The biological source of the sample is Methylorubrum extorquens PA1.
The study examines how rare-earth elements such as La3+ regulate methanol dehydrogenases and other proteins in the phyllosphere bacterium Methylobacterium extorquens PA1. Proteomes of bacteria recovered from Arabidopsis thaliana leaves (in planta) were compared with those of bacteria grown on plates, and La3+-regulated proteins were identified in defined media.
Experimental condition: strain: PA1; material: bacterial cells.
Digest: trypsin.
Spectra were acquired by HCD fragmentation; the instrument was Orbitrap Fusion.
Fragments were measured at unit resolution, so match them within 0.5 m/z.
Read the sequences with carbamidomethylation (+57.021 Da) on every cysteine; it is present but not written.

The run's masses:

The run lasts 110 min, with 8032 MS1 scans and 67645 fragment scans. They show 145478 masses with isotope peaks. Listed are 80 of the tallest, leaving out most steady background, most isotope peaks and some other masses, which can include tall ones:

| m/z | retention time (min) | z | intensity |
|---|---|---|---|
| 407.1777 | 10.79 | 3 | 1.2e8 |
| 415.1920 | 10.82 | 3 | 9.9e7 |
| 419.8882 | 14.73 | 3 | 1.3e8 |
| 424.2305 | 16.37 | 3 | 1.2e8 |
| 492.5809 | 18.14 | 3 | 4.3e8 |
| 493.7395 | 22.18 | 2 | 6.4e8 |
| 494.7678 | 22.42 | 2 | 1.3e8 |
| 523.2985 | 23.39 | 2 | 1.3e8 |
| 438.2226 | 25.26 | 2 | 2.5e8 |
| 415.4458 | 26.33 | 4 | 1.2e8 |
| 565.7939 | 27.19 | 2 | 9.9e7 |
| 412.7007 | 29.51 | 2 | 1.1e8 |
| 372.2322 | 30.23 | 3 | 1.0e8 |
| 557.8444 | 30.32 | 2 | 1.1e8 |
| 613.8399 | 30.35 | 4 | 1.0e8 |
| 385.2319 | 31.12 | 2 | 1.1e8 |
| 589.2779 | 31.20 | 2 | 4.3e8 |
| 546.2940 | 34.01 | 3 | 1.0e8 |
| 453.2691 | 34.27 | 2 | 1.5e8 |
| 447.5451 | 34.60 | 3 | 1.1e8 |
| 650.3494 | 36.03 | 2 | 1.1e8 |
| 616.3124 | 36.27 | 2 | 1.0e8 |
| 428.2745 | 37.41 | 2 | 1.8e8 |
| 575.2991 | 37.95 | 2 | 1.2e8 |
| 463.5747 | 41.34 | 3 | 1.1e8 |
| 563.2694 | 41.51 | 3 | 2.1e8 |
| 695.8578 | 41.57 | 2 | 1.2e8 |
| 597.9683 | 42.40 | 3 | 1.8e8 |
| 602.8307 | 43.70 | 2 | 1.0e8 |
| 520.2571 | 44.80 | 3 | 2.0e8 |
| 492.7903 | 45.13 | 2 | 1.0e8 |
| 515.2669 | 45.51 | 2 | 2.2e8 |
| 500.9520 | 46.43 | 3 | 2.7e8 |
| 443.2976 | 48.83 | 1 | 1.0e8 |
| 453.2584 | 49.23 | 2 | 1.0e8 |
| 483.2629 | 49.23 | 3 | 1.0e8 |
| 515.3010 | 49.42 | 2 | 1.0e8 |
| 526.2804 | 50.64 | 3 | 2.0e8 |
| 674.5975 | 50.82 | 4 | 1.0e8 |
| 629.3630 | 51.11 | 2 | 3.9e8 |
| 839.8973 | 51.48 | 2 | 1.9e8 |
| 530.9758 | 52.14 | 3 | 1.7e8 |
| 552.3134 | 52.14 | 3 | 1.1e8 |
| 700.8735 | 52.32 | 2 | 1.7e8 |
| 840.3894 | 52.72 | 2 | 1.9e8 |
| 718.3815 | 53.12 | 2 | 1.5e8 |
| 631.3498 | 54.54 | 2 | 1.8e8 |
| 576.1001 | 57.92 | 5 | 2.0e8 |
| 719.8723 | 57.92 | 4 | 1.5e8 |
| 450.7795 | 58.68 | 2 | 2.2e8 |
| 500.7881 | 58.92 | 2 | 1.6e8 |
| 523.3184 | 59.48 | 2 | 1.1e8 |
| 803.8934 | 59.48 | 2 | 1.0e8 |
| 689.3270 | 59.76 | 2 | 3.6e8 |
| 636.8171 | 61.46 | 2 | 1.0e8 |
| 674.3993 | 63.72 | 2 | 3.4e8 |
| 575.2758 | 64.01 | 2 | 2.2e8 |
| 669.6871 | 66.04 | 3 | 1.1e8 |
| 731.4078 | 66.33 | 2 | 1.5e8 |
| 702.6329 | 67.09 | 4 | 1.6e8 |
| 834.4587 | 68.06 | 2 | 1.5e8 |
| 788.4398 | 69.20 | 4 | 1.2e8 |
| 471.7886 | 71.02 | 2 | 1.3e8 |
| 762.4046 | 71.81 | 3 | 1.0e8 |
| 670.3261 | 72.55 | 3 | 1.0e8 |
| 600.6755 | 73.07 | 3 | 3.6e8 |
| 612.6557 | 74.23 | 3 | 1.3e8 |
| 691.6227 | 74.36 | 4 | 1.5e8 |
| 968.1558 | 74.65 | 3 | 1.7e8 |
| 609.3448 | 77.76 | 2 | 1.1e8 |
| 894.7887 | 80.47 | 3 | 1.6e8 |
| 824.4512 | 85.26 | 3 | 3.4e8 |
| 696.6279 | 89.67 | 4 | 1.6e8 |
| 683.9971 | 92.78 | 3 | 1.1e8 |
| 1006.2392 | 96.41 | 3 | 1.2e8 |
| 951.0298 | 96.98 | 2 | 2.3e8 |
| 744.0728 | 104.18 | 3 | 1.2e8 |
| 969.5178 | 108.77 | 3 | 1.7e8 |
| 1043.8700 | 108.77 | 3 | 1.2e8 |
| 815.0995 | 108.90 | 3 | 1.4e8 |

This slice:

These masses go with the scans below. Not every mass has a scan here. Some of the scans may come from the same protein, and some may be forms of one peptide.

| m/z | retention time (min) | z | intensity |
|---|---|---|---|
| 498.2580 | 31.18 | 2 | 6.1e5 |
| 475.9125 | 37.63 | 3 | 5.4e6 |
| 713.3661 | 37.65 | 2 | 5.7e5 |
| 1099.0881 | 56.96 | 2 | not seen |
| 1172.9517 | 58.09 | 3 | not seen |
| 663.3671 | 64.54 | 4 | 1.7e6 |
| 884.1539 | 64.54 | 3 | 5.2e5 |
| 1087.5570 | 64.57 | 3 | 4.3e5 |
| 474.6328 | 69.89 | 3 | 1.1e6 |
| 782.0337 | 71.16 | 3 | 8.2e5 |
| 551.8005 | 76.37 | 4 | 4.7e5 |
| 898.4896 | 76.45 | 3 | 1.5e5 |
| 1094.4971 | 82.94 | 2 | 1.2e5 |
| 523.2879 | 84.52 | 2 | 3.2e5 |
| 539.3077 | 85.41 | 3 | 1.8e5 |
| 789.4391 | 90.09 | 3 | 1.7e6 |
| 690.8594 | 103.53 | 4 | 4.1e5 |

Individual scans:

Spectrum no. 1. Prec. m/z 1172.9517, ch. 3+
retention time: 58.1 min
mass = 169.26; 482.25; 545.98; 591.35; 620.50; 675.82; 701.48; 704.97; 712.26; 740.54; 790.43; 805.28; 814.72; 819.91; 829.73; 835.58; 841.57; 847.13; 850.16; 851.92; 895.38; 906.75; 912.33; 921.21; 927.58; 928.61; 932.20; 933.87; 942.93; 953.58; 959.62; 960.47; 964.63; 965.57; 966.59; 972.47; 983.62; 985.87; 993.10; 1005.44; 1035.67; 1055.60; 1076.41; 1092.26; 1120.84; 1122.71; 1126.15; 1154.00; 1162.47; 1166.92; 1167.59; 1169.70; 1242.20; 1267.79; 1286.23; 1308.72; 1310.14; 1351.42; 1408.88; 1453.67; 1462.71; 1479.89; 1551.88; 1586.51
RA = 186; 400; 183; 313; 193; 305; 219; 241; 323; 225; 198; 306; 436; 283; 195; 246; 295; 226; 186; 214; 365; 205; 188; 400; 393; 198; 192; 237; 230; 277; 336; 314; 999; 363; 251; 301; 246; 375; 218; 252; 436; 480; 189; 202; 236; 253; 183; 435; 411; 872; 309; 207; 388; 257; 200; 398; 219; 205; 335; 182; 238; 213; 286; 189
Interpretation: GSADRLTLIQGGPAGATTGVAAAATGQSAPAGGTVHAVR as its M+1 isotope
Confidence: highly likely, 90%
Source protein: Vitamin B12-dependent ribonucleotide reductase (Mchl_1231, B7KQ83, Methylorubrum extorquens)
Peaks accounted for:
| m/z | ion |
|---|---|
| 482.25 | y4 |
| 701.48 | b7 |
| 704.97 | y15++ |
| 740.54 | y16++ |
| 814.72 | b8 |
| 847.13 | y19++ |
| 927.58 | b9 |
| 928.61 | b9 iso1 |
| 964.63 | y10 |
| 965.57 | y10 iso1 |
| 983.62 | b22++ |
| 1035.67 | y11 |
| 1055.60 | b10 |
| 1122.71 | y12 |
| 1154.00 | y38+++ |
| 1166.92 | p-H2O+++ |
| 1169.70 | b12 |
| 1267.79 | b29-H2O++ |
| 1286.23 | y30-H2O++ |
| 1408.88 | y15 |
| 1479.89 | y16 |
| 1586.51 | b36++ |

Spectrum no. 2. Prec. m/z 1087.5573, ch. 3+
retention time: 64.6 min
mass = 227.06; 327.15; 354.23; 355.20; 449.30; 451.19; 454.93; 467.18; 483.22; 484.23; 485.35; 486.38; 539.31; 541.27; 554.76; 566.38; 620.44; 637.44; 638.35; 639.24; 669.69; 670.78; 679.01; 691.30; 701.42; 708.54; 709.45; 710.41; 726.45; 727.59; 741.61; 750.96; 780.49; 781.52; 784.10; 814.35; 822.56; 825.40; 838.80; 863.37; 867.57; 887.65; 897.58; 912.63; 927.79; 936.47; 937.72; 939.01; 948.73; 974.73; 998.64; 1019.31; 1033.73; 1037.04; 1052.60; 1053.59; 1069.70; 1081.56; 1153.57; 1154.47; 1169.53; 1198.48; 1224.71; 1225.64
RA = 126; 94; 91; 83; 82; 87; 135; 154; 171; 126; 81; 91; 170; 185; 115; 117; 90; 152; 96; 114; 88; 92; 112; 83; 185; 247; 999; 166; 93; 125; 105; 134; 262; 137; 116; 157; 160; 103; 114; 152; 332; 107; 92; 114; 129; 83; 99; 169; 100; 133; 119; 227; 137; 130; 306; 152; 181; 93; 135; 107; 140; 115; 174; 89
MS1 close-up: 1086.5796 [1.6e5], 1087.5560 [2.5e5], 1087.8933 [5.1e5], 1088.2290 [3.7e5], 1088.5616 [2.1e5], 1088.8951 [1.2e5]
Interpretation: GSADRLTLIQGGPAGATTGVAAAATGQSAPAGGTVHA
Confidence: highly likely, 90%
Source protein: Vitamin B12-dependent ribonucleotide reductase (Mchl_1231, B7KQ83, Methylorubrum extorquens)
Peaks accounted for:
| m/z | ion |
|---|---|
| 227.06 | y2 |
| 541.27 | y6 |
| 669.69 | b14++ |
| 701.42 | b7 |
| 709.45 | y8 |
| 710.41 | y8 iso1 |
| 780.49 | y9 |
| 781.52 | y9 iso1 |
| 784.10 | b17++ |
| 814.35 | b8 |
| 863.37 | b19++ |
| 867.57 | y10 |
| 912.63 | b20++ |
| 1019.31 | b23++ |
| 1052.60 | y12 |
| 1053.59 | y12 iso1 |
| 1153.57 | y13 |
| 1154.47 | y13 iso1 |
| 1169.53 | b12 |
| 1224.71 | y14 |
| 1225.64 | y14 iso1 |

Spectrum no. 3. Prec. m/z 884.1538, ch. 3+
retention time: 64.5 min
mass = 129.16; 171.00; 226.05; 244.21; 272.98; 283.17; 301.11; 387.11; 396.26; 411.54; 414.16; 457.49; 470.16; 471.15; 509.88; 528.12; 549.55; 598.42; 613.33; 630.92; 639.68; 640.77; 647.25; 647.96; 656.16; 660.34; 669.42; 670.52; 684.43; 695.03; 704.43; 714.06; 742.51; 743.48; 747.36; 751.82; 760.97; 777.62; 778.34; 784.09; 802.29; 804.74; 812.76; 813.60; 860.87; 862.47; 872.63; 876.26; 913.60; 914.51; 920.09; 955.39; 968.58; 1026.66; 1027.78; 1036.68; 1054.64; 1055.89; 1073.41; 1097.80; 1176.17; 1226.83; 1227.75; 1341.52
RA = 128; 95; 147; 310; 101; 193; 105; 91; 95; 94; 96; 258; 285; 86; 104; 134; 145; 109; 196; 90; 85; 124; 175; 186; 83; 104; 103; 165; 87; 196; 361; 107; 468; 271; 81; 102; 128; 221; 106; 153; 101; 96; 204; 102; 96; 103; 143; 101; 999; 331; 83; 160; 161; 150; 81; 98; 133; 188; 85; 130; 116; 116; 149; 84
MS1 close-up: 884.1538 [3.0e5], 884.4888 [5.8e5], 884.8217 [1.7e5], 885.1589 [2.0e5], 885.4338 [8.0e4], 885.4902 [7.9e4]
Interpretation: GATALKAEPQSLGSIEALPFAKPEPK
Confidence: almost certain, 99%
Source protein: Vitamin B12-dependent ribonucleotide reductase (Mchl_1231, B7KQ83, Methylorubrum extorquens)
Peaks accounted for:
| m/z | ion |
|---|---|
| 129.16 | b2 or y1-H2O |
| 244.21 | y2 |
| 283.17 | b4-H2O |
| 301.11 | b4 |
| 396.26 | b5-H2O |
| 414.16 | b5 |
| 457.49 | y8++ |
| 470.16 | y4 |
| 471.15 | y4 iso1 |
| 528.12 | b11++ |
| 549.55 | y10++ |
| 598.42 | y5 |
| 613.33 | b7 or b13++ |
| 669.42 | y6 |
| 670.52 | y12++ |
| 714.06 | y13++ |
| 742.51 | y14++ or b8 |
| 777.62 | b16++ |
| 913.60 | y8 |
| 914.51 | y8 iso1 |
| 955.39 | y18++ |
| 1026.66 | y9 |
| 1027.78 | y9 iso1 |
| 1036.68 | b11-H2O |
| 1054.64 | b11 |
| 1097.80 | y10 |
| 1226.83 | y11 |

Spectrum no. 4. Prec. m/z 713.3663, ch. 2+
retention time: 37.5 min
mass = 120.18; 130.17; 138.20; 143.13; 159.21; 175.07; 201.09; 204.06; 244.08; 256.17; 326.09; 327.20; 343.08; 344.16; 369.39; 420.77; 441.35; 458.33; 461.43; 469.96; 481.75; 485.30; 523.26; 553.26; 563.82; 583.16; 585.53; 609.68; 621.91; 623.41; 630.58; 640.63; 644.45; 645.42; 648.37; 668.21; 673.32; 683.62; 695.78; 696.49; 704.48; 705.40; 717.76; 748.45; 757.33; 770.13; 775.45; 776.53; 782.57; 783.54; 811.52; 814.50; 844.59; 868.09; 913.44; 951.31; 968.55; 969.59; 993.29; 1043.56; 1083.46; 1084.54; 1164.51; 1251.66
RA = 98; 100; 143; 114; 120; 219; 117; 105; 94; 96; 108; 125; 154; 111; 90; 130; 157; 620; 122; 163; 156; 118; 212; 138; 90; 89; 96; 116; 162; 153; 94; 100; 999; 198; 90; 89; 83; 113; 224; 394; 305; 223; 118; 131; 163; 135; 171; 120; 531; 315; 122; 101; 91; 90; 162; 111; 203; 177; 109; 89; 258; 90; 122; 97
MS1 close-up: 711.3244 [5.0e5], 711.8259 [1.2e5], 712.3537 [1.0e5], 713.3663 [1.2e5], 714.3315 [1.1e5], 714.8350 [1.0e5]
Interpretation: WRGLGPDGEPVSR
Confidence: almost certain, 99%
Source protein: DNA-directed RNA polymerase subunit beta' (rpoC, A9W8N9, Methylorubrum extorquens)
Peaks accounted for:
| m/z | ion |
|---|---|
| 175.07 | y1 |
| 244.08 | y2-H2O |
| 326.09 | b2-NH3 |
| 343.08 | b2 |
| 441.35 | y4-NH3 |
| 458.33 | y4 |
| 485.30 | a4 |
| 553.26 | b5-NH3 |
| 644.45 | y6 |
| 645.42 | y6 iso1 |
| 704.48 | p-H2O++ |
| 782.57 | b7 |
| 783.54 | b7 iso1 |
| 913.44 | y9 |
| 968.55 | b9 |
| 1083.46 | y11 |
| 1084.54 | y11 iso1 |
| 1164.51 | b11 |
| 1251.66 | b12 |

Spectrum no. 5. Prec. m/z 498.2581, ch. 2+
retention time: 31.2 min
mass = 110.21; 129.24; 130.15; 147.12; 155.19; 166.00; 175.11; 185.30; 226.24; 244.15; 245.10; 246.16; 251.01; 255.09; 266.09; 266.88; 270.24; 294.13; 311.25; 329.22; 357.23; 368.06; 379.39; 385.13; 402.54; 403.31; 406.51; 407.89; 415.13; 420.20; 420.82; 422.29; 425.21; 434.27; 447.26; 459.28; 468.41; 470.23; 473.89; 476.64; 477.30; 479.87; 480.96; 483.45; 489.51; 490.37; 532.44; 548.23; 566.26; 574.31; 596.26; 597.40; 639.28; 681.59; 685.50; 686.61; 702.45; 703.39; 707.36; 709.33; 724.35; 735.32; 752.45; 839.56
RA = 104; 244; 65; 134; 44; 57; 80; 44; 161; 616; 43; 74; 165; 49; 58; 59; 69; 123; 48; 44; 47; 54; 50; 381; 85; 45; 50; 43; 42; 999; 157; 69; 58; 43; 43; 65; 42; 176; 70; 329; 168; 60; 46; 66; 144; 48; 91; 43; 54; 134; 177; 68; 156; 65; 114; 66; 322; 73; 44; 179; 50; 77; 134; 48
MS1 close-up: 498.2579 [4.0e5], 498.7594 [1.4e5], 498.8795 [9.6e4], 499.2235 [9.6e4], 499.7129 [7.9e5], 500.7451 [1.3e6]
Interpretation: [+43.0058]-LHQCGLPK
Confidence: highly likely, 85%
Source protein: DNA-directed RNA polymerase subunit beta' (rpoC, A9W8N9, Methylorubrum extorquens)
Peaks accounted for:
| m/z | ion |
|---|---|
| 110.21 | H immonium |
| 129.24 | a1 or y1-H2O |
| 147.12 | y1 |
| 226.24 | y2-H2O |
| 244.15 | y2 |
| 266.09 | a2 |
| 294.13 | b2 |
| 357.23 | y3 |
| 420.20 | y7++ |
| 422.29 | b3 |
| 489.51 | p-H2O++ |
| 574.31 | y5 |
| 639.28 | b5 |
| 702.45 | y6 |
| 703.39 | y6 iso1 |
| 724.35 | a6 |
| 735.32 | b6-NH3 |
| 752.45 | b6 |
| 839.56 | y7 |

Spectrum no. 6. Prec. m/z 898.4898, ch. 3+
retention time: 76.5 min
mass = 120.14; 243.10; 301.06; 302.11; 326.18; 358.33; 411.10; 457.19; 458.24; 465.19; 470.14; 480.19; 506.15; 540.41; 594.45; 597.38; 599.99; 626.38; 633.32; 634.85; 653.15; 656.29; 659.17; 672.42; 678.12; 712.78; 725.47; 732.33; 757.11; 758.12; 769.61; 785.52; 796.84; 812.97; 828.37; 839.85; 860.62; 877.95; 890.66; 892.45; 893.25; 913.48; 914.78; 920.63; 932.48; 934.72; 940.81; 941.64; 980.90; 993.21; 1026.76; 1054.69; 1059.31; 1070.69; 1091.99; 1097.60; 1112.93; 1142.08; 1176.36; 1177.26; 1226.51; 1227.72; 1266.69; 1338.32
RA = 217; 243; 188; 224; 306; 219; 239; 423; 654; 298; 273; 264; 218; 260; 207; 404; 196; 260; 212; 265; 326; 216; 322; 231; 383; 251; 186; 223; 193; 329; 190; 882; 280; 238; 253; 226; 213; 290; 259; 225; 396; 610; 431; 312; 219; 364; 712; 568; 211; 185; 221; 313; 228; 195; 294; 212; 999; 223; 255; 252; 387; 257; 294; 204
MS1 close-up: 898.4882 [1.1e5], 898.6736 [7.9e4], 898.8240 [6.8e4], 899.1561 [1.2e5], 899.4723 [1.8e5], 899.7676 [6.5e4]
Interpretation: [+43.0058]-GATALKAEPQSLGSIEALPFAKPEPK
Confidence: less likely, 30%
Other possibilities: GATALK[+43.0058]AEPQSLGSIEALPFAKPEPK [less likely, 5%]
These differ only in where the modification sits.
Source protein: Vitamin B12-dependent ribonucleotide reductase (Mchl_1231, B7KQ83, Methylorubrum extorquens), if the peptide is right
Fragments explained for the first candidate:
| m/z | ion |
|---|---|
| 120.14 | F immonium |
| 326.18 | b4-H2O |
| 457.19 | b5 |
| 470.14 | y4 |
| 656.29 | b7 |
| 678.12 | b14++ |
| 725.47 | b15-H2O++ |
| 785.52 | b8 |
| 892.45 | p-H2O+++ |
| 913.48 | y8 |
| 1026.76 | y9 |
| 1097.60 | y10 or b11 |
| 1112.93 | b22++ |
| 1226.51 | y11 |

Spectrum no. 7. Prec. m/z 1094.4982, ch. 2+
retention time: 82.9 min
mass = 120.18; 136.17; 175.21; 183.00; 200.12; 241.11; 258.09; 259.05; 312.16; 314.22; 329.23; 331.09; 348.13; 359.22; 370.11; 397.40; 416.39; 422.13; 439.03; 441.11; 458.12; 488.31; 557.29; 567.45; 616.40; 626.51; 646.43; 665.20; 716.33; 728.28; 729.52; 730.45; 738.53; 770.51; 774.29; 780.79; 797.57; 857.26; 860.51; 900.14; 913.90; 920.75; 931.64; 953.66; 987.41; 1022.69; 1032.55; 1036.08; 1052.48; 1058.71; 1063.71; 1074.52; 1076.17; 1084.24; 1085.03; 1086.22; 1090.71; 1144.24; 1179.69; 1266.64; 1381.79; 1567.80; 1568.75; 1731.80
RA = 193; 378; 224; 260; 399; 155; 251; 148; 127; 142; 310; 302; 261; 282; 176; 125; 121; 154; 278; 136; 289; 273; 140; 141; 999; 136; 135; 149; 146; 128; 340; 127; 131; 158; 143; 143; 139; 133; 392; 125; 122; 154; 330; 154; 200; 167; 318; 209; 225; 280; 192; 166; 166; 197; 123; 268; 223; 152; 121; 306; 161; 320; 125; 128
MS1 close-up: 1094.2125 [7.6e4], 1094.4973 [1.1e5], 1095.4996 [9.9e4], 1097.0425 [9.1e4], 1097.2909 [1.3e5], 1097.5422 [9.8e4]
Interpretation: AQEEYGEDSFTAMIGAEAIR
Confidence: almost certain, 99%
Source protein: DNA-directed RNA polymerase subunit beta' (rpoC, A9W8N9, Methylorubrum extorquens)
Peaks accounted for:
| m/z | ion |
|---|---|
| 120.18 | F immonium |
| 136.17 | Y immonium |
| 175.21 | y1 |
| 183.00 | b2-NH3 |
| 200.12 | b2 |
| 312.16 | b3-NH3 |
| 329.23 | b3 |
| 359.22 | y3 |
| 441.11 | b4-NH3 |
| 458.12 | b4 |
| 488.31 | y4 |
| 616.40 | y6 |
| 729.52 | y7 |
| 730.45 | y7 iso1 |
| 860.51 | y8 |
| 931.64 | y9 |
| 1032.55 | y10 |
| 1179.69 | y11 |
| 1266.64 | y12 |
| 1381.79 | y13 |
| 1567.80 | y15 |
| 1568.75 | y15 iso1 |

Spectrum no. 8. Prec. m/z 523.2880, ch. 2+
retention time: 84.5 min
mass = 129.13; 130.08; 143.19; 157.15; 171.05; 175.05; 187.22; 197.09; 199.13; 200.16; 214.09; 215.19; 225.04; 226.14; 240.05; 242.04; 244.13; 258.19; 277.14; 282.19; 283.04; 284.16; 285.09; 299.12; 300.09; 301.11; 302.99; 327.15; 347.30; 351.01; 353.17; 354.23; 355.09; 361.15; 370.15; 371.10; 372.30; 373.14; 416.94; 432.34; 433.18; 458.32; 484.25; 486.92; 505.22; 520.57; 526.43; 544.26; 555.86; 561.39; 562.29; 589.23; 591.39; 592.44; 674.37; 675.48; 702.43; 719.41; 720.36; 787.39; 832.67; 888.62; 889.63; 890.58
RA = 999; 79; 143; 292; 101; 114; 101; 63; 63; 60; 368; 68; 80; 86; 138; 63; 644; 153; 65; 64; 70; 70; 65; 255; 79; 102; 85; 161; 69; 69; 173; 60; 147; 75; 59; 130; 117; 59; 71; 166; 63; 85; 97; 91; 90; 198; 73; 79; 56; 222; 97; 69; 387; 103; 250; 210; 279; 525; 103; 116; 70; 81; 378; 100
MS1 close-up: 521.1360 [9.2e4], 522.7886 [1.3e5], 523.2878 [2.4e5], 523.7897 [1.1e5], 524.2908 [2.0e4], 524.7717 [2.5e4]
Interpretation: [+43.0058]-LGIQAFEPK
Confidence: highly likely, 85%
Source protein: DNA-directed RNA polymerase subunit beta' (rpoC, A9W8N9, Methylorubrum extorquens)
Peaks accounted for:
| m/z | ion |
|---|---|
| 129.13 | a1 |
| 157.15 | b1 |
| 214.09 | b2 |
| 226.14 | y2-H2O |
| 244.13 | y2 |
| 299.12 | a3 |
| 327.15 | b3 |
| 416.94 | y7++ |
| 526.43 | b5 |
| 591.39 | y5 |
| 592.44 | y5 iso1 |
| 702.43 | y6-NH3 |
| 719.41 | y6 |
| 720.36 | y6 iso1 |
| 832.67 | y7 |
| 889.63 | y8 |
| 890.58 | y8 iso1 |

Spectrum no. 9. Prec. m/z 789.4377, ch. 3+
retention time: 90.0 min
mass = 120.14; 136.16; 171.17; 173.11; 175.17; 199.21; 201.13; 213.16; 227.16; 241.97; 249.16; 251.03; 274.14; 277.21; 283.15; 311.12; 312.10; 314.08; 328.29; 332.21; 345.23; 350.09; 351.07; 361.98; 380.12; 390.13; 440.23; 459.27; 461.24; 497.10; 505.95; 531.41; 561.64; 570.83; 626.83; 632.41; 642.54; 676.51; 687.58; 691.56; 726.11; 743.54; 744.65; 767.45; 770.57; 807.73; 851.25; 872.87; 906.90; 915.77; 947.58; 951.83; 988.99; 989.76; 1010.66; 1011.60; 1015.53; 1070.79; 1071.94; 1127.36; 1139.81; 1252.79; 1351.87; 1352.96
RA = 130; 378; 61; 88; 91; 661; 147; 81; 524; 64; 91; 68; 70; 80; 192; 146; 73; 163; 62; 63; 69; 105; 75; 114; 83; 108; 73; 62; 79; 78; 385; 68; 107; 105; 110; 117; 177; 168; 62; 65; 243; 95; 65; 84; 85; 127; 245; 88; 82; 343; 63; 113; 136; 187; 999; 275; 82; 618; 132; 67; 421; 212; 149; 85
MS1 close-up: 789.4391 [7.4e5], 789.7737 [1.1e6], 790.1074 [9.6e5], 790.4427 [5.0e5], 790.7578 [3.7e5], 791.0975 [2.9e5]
Interpretation: ILYFESYVVIEPGLTPLKER
Confidence: almost certain, 99%
Source protein: DNA-directed RNA polymerase subunit beta' (rpoC, A9W8N9, Methylorubrum extorquens)
Peaks accounted for:
| m/z | ion |
|---|---|
| 120.14 | F immonium |
| 136.16 | Y immonium |
| 175.17 | y1 |
| 199.21 | a2 |
| 227.16 | b2 |
| 505.95 | y9++ |
| 626.83 | y11++ |
| 642.54 | y5 |
| 676.51 | y12++ |
| 726.11 | y13++ |
| 743.54 | y6 |
| 807.73 | y14++ |
| 851.25 | y15++ |
| 915.77 | y16++ |
| 988.99 | y17++ |
| 1010.66 | y9 |
| 1011.60 | y9 iso1 |
| 1015.53 | b8 |
| 1070.79 | y18++ |
| 1127.36 | y19++ |
| 1139.81 | y10 |
| 1252.79 | y11 |
| 1351.87 | y12 |
| 1352.96 | y12 iso1 |

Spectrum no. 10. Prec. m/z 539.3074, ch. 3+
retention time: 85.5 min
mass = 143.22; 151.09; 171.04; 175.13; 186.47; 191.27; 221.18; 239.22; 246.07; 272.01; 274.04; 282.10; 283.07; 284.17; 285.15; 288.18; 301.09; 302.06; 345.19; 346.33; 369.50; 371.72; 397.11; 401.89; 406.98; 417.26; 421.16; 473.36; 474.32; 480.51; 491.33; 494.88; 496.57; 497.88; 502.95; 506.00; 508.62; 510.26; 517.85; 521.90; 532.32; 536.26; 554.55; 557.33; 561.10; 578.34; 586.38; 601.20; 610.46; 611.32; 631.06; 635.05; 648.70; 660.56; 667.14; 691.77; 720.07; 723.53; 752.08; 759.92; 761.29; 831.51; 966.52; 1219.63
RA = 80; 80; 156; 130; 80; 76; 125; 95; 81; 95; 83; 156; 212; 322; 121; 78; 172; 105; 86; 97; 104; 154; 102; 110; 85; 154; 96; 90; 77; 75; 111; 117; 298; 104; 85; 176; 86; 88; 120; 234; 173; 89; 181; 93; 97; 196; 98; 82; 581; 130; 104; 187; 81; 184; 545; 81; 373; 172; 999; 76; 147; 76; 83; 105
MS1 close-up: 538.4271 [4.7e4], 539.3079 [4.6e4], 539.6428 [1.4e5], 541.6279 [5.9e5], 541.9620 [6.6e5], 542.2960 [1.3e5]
Interpretation: IGLLLDM[+15.9949]ALKDLER
Confidence: almost certain, 99%
Source protein: DNA-directed RNA polymerase subunit beta' (rpoC, A9W8N9, Methylorubrum extorquens)
Peaks accounted for:
| m/z | ion |
|---|---|
| 171.04 | b2 |
| 175.13 | y1 |
| 284.17 | b3 |
| 417.26 | y3 |
| 496.57 | y8++ |
| 510.26 | b5 |
| 532.32 | y4 |
| 610.46 | y10++ |
| 667.14 | y11++ |
| 723.53 | y12++ |
| 752.08 | y13++ |
| 1219.63 | y10 |

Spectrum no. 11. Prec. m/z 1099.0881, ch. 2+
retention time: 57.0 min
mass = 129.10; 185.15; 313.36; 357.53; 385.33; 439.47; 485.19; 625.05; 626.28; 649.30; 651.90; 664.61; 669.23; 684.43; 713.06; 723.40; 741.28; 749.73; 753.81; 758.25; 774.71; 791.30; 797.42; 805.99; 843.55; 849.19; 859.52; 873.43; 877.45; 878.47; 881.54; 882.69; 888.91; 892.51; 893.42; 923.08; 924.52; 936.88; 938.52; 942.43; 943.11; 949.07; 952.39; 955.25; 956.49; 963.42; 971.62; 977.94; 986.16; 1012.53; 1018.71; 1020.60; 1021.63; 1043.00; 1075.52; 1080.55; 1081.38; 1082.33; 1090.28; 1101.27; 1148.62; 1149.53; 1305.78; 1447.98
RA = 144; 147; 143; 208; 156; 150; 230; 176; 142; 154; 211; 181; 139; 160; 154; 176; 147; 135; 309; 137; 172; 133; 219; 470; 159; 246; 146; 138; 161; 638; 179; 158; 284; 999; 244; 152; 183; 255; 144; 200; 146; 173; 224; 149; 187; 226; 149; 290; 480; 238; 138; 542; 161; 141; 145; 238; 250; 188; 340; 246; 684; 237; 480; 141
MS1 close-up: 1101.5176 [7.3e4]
Interpretation: ILSWSYGEIKKPETINYR
Confidence: almost certain, 99%
Source protein: DNA-directed RNA polymerase subunit beta' (rpoC, A9W8N9, Methylorubrum extorquens)
Peaks accounted for:
| m/z | ion |
|---|---|
| 805.99 | y13++ |
| 892.51 | y7 |
| 893.42 | y7 iso1 |
| 986.16 | y16++ |
| 1020.60 | y8 |
| 1021.63 | y8 iso1 |
| 1090.28 | p-H2O++ |
| 1148.62 | y9 |
| 1149.53 | y9 iso1 |
| 1305.78 | b11 |
| 1447.98 | y12 |

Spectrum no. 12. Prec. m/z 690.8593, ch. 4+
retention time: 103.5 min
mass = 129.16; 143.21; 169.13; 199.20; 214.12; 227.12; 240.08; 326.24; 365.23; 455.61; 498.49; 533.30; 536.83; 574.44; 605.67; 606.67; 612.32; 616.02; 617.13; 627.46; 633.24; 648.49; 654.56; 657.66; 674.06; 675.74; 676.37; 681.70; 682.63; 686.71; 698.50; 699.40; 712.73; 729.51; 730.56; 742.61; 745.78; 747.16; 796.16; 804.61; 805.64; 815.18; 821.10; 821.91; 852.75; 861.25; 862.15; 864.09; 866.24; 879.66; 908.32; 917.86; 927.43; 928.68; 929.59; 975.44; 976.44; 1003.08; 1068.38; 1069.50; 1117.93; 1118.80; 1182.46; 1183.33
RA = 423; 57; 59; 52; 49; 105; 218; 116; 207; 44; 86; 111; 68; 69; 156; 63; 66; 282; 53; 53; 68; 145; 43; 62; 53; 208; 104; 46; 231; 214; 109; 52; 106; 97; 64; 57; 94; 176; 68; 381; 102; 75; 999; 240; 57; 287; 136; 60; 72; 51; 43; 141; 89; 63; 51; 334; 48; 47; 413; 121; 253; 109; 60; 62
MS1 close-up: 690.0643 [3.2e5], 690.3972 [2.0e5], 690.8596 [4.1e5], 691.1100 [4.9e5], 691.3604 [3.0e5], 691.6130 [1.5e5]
Interpretation: EK[+43.0058]PEVWDILDEVIREHPVMLNR
Confidence: less likely, 20%
Other possibilities: [+43.0058]-EKPEVWDILDEVIREHPVMLNR [less likely, 5%]
These differ only in where the modification sits.
Source protein: DNA-directed RNA polymerase subunit beta' (rpoC, A9W8N9, Methylorubrum extorquens), if the peptide is right
Fragments explained for the first candidate:
| m/z | ion |
|---|---|
| 365.23 | y6++ |
| 498.49 | y8++ or y12+++ |
| 533.30 | y4 |
| 536.83 | y13+++ |
| 574.44 | y14+++ |
| 682.63 | y11++ |
| 686.71 | p-H2O++++ |
| 712.73 | y17+++ |
| 729.51 | y6 |
| 745.78 | y18+++ |
| 747.16 | y12++ |
| 804.61 | y13++ |
| 821.10 | y20+++ |
| 861.25 | y14++ |
| 917.86 | y15++ |
| 927.43 | b7 |
| 975.44 | y16++ |
| 1068.38 | y17++ |
| 1117.93 | y18++ |

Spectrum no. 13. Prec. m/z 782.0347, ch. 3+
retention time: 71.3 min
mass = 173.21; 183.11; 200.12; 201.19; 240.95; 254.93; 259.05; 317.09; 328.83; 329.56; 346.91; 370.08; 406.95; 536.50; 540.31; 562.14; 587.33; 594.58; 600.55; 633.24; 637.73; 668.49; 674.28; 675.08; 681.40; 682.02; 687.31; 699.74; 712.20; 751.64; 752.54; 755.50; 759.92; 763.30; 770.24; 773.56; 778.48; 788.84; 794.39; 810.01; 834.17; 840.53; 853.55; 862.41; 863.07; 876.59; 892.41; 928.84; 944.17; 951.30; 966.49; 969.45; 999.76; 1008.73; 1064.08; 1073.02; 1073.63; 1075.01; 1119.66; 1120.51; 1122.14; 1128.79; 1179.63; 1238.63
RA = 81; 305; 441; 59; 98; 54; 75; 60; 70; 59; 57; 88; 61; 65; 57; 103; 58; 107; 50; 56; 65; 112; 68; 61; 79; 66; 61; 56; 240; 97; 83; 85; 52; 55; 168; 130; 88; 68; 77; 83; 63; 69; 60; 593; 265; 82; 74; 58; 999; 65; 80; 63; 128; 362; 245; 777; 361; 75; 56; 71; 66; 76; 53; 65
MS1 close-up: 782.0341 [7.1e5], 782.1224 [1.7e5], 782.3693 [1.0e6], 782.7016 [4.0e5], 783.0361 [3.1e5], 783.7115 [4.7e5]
Interpretation: AQEEYGEDSFTAMIGAEAIRR
Confidence: highly likely, 90%
Source protein: DNA-directed RNA polymerase subunit beta' (rpoC, A9W8N9, Methylorubrum extorquens)
Peaks accounted for:
| m/z | ion |
|---|---|
| 183.11 | b2-NH3 |
| 200.12 | b2 |
| 594.58 | y11++ |
| 668.49 | y12++ |
| 712.20 | y13++ |
| 755.50 | y7-NH3 |
| 834.17 | y15++ |
| 862.41 | y16++ |
| 944.17 | y17++ |
| 1008.73 | y18++ |
| 1064.08 | y19-H2O++ |
| 1073.02 | y19++ |

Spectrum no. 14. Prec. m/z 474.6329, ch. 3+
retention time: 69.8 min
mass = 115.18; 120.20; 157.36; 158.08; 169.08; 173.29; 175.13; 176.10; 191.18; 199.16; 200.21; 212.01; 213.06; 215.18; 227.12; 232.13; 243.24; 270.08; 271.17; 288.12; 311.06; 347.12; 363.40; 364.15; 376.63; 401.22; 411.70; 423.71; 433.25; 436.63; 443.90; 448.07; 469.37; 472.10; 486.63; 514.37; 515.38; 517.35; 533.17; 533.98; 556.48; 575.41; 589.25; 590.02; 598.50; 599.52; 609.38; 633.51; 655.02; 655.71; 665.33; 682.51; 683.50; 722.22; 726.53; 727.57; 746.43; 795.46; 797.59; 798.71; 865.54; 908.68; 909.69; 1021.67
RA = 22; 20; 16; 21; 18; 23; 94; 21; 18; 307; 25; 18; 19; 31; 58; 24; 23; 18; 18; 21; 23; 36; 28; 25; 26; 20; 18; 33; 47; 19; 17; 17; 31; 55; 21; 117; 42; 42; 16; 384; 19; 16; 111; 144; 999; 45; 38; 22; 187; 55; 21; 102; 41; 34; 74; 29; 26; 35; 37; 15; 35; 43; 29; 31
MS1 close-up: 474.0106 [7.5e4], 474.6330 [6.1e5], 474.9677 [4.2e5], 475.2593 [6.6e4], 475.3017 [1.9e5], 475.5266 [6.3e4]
Interpretation: LIELRAPDIIIR
Confidence: almost certain, 99%
Source protein: DNA-directed RNA polymerase subunit beta' (rpoC, A9W8N9, Methylorubrum extorquens)
Peaks accounted for:
| m/z | ion |
|---|---|
| 175.13 | y1 |
| 199.16 | a2 |
| 227.12 | b2 |
| 288.12 | y2 |
| 401.22 | y3 |
| 469.37 | b4 |
| 514.37 | y4 |
| 515.38 | y4 iso1 |
| 533.98 | y9++ |
| 589.25 | y10-H2O++ |
| 598.50 | y10++ |
| 655.02 | y11++ |
| 726.53 | y6 |
| 727.57 | y6 iso1 |
| 797.59 | y7 |
| 798.71 | y7 iso1 |
| 908.68 | b8 |
| 909.69 | b8 iso1 |
| 1021.67 | b9 |

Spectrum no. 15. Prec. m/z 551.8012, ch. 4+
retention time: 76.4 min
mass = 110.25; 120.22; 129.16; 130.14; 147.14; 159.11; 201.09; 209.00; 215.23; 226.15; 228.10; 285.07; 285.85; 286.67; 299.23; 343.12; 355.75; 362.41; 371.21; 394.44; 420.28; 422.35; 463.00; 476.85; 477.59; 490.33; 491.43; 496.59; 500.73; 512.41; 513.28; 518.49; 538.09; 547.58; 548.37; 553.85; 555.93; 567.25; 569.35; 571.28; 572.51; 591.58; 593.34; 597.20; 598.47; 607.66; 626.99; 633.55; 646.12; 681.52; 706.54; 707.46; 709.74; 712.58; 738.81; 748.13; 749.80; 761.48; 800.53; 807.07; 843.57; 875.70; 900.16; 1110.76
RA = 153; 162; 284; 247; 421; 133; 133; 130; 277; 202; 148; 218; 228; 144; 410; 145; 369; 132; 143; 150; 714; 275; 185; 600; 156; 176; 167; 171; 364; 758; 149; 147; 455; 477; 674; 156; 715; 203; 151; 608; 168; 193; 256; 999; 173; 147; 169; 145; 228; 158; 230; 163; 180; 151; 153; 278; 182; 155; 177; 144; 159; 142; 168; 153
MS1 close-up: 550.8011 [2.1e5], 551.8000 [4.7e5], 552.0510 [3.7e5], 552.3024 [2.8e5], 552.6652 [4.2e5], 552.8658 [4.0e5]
Interpretation: DRMGHIELAAPVAHIWFLK
Confidence: almost certain, 99%
Source protein: DNA-directed RNA polymerase subunit beta' (rpoC, A9W8N9, Methylorubrum extorquens)
Peaks accounted for:
| m/z | ion |
|---|---|
| 110.25 | H immonium |
| 120.22 | F immonium |
| 129.16 | y1-H2O |
| 147.14 | y1 |
| 159.11 | W immonium |
| 299.23 | b5++ |
| 355.75 | b6++ |
| 371.21 | y9+++ |
| 420.28 | b7++ |
| 422.35 | y6++ |
| 476.85 | b8++ |
| 500.73 | b14+++ |
| 512.41 | b9++ |
| 538.09 | b15+++ |
| 555.93 | y9++ |
| 591.58 | y10++ |
| 593.34 | y4 |
| 597.20 | b5 |
| 626.99 | y11++ |
| 646.12 | b12++ |
| 681.52 | b13++ |
| 706.54 | y5 |
| 748.13 | y13++ |
| 749.80 | b14++ |
| 843.57 | y6 |
| 1110.76 | y9 |

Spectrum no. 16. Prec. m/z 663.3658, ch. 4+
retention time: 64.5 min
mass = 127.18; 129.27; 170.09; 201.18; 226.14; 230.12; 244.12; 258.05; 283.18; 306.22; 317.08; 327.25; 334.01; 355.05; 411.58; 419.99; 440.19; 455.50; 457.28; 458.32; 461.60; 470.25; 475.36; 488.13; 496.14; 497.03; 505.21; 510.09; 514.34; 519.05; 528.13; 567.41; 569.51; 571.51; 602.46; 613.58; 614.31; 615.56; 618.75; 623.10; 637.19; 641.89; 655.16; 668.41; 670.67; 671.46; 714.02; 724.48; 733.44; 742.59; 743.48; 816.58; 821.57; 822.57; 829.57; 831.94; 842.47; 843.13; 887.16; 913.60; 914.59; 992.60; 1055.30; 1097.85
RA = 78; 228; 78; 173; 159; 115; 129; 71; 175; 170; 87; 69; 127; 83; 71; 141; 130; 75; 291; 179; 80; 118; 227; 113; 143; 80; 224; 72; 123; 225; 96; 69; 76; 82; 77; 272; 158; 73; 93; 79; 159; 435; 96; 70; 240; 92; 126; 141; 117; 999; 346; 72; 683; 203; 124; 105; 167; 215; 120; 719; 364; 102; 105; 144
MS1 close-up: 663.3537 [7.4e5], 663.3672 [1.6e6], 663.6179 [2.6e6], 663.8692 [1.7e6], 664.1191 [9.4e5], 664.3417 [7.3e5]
Same neutral mass as scan 3, at another charge and at about the same time. Shared peaks include that scan's b11++, y8, y10, y12++ and y13++.
Interpretation: GATALKAEPQSLGSIEALPFAKPEPK
Confidence: almost certain, 99%
Source protein: Vitamin B12-dependent ribonucleotide reductase (Mchl_1231, B7KQ83, Methylorubrum extorquens)
Peaks accounted for:
| m/z | ion |
|---|---|
| 129.27 | b2 |
| 528.13 | b11++ |
| 613.58 | b7 |
| 637.19 | y18+++ |
| 670.67 | y12++ |
| 714.02 | y13++ |
| 724.48 | b8-H2O |
| 742.59 | b8 or y14++ |
| 816.58 | y7 |
| 821.57 | b9-H2O |
| 913.60 | y8 |
| 914.59 | y8 iso1 |
| 1055.30 | y20++ |
| 1097.85 | y10 |

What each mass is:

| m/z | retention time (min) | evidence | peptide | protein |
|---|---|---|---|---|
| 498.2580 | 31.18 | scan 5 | [+43.0058]-LHQCGLPK | rpoC |
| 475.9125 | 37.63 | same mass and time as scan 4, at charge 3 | WRGLGPDGEPVSR | rpoC |
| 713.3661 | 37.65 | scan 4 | WRGLGPDGEPVSR | rpoC |
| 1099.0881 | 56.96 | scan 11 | ILSWSYGEIKKPETINYR | rpoC |
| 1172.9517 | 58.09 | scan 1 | GSADRLTLIQGGPAGATTGVAAAATGQSAPAGGTVHAVR as its M+1 isotope | Vitamin B12-dependent ribonucleotide reductase (B7KQ83) |
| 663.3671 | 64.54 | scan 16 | GATALKAEPQSLGSIEALPFAKPEPK | Vitamin B12-dependent ribonucleotide reductase (B7KQ83) |
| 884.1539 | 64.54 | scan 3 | GATALKAEPQSLGSIEALPFAKPEPK | Vitamin B12-dependent ribonucleotide reductase (B7KQ83) |
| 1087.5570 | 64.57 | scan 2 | GSADRLTLIQGGPAGATTGVAAAATGQSAPAGGTVHA | Vitamin B12-dependent ribonucleotide reductase (B7KQ83) |
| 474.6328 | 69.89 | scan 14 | LIELRAPDIIIR | rpoC |
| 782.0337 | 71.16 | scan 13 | AQEEYGEDSFTAMIGAEAIRR | rpoC |
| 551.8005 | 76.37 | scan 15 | DRMGHIELAAPVAHIWFLK | rpoC |
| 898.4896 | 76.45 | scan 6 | [+43.0058]-GATALKAEPQSLGSIEALPFAKPEPK (only a guess) | Vitamin B12-dependent ribonucleotide reductase (B7KQ83), if the peptide is right |
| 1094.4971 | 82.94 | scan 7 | AQEEYGEDSFTAMIGAEAIR | rpoC |
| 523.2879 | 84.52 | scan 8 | [+43.0058]-LGIQAFEPK | rpoC |
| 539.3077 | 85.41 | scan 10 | IGLLLDM[+15.9949]ALKDLER | rpoC |
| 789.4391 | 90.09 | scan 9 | ILYFESYVVIEPGLTPLKER | rpoC |
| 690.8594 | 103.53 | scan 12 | EK[+43.0058]PEVWDILDEVIREHPVMLNR (only a guess) | rpoC, if the peptide is right |

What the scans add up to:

- Scans 1, 2, 3 and 16: 3 peptides of Vitamin B12-dependent ribonucleotide reductase (Mchl_1231, B7KQ83, Methylorubrum extorquens). These scans cover residues 1130-1194 of its 1243 residues. Scan 6 may belong here too.
- Scans 4, 5, 7, 8, 9, 10, 11, 13, 14 and 15: 10 peptides of DNA-directed RNA polymerase subunit beta' (rpoC, A9W8N9, Methylorubrum extorquens). These scans cover residues 31-48, 101-119, 125-158, 169-189, 284-295, 365-372, 434-442 and 564-576 of its 1405 residues. Scan 12 may belong here too.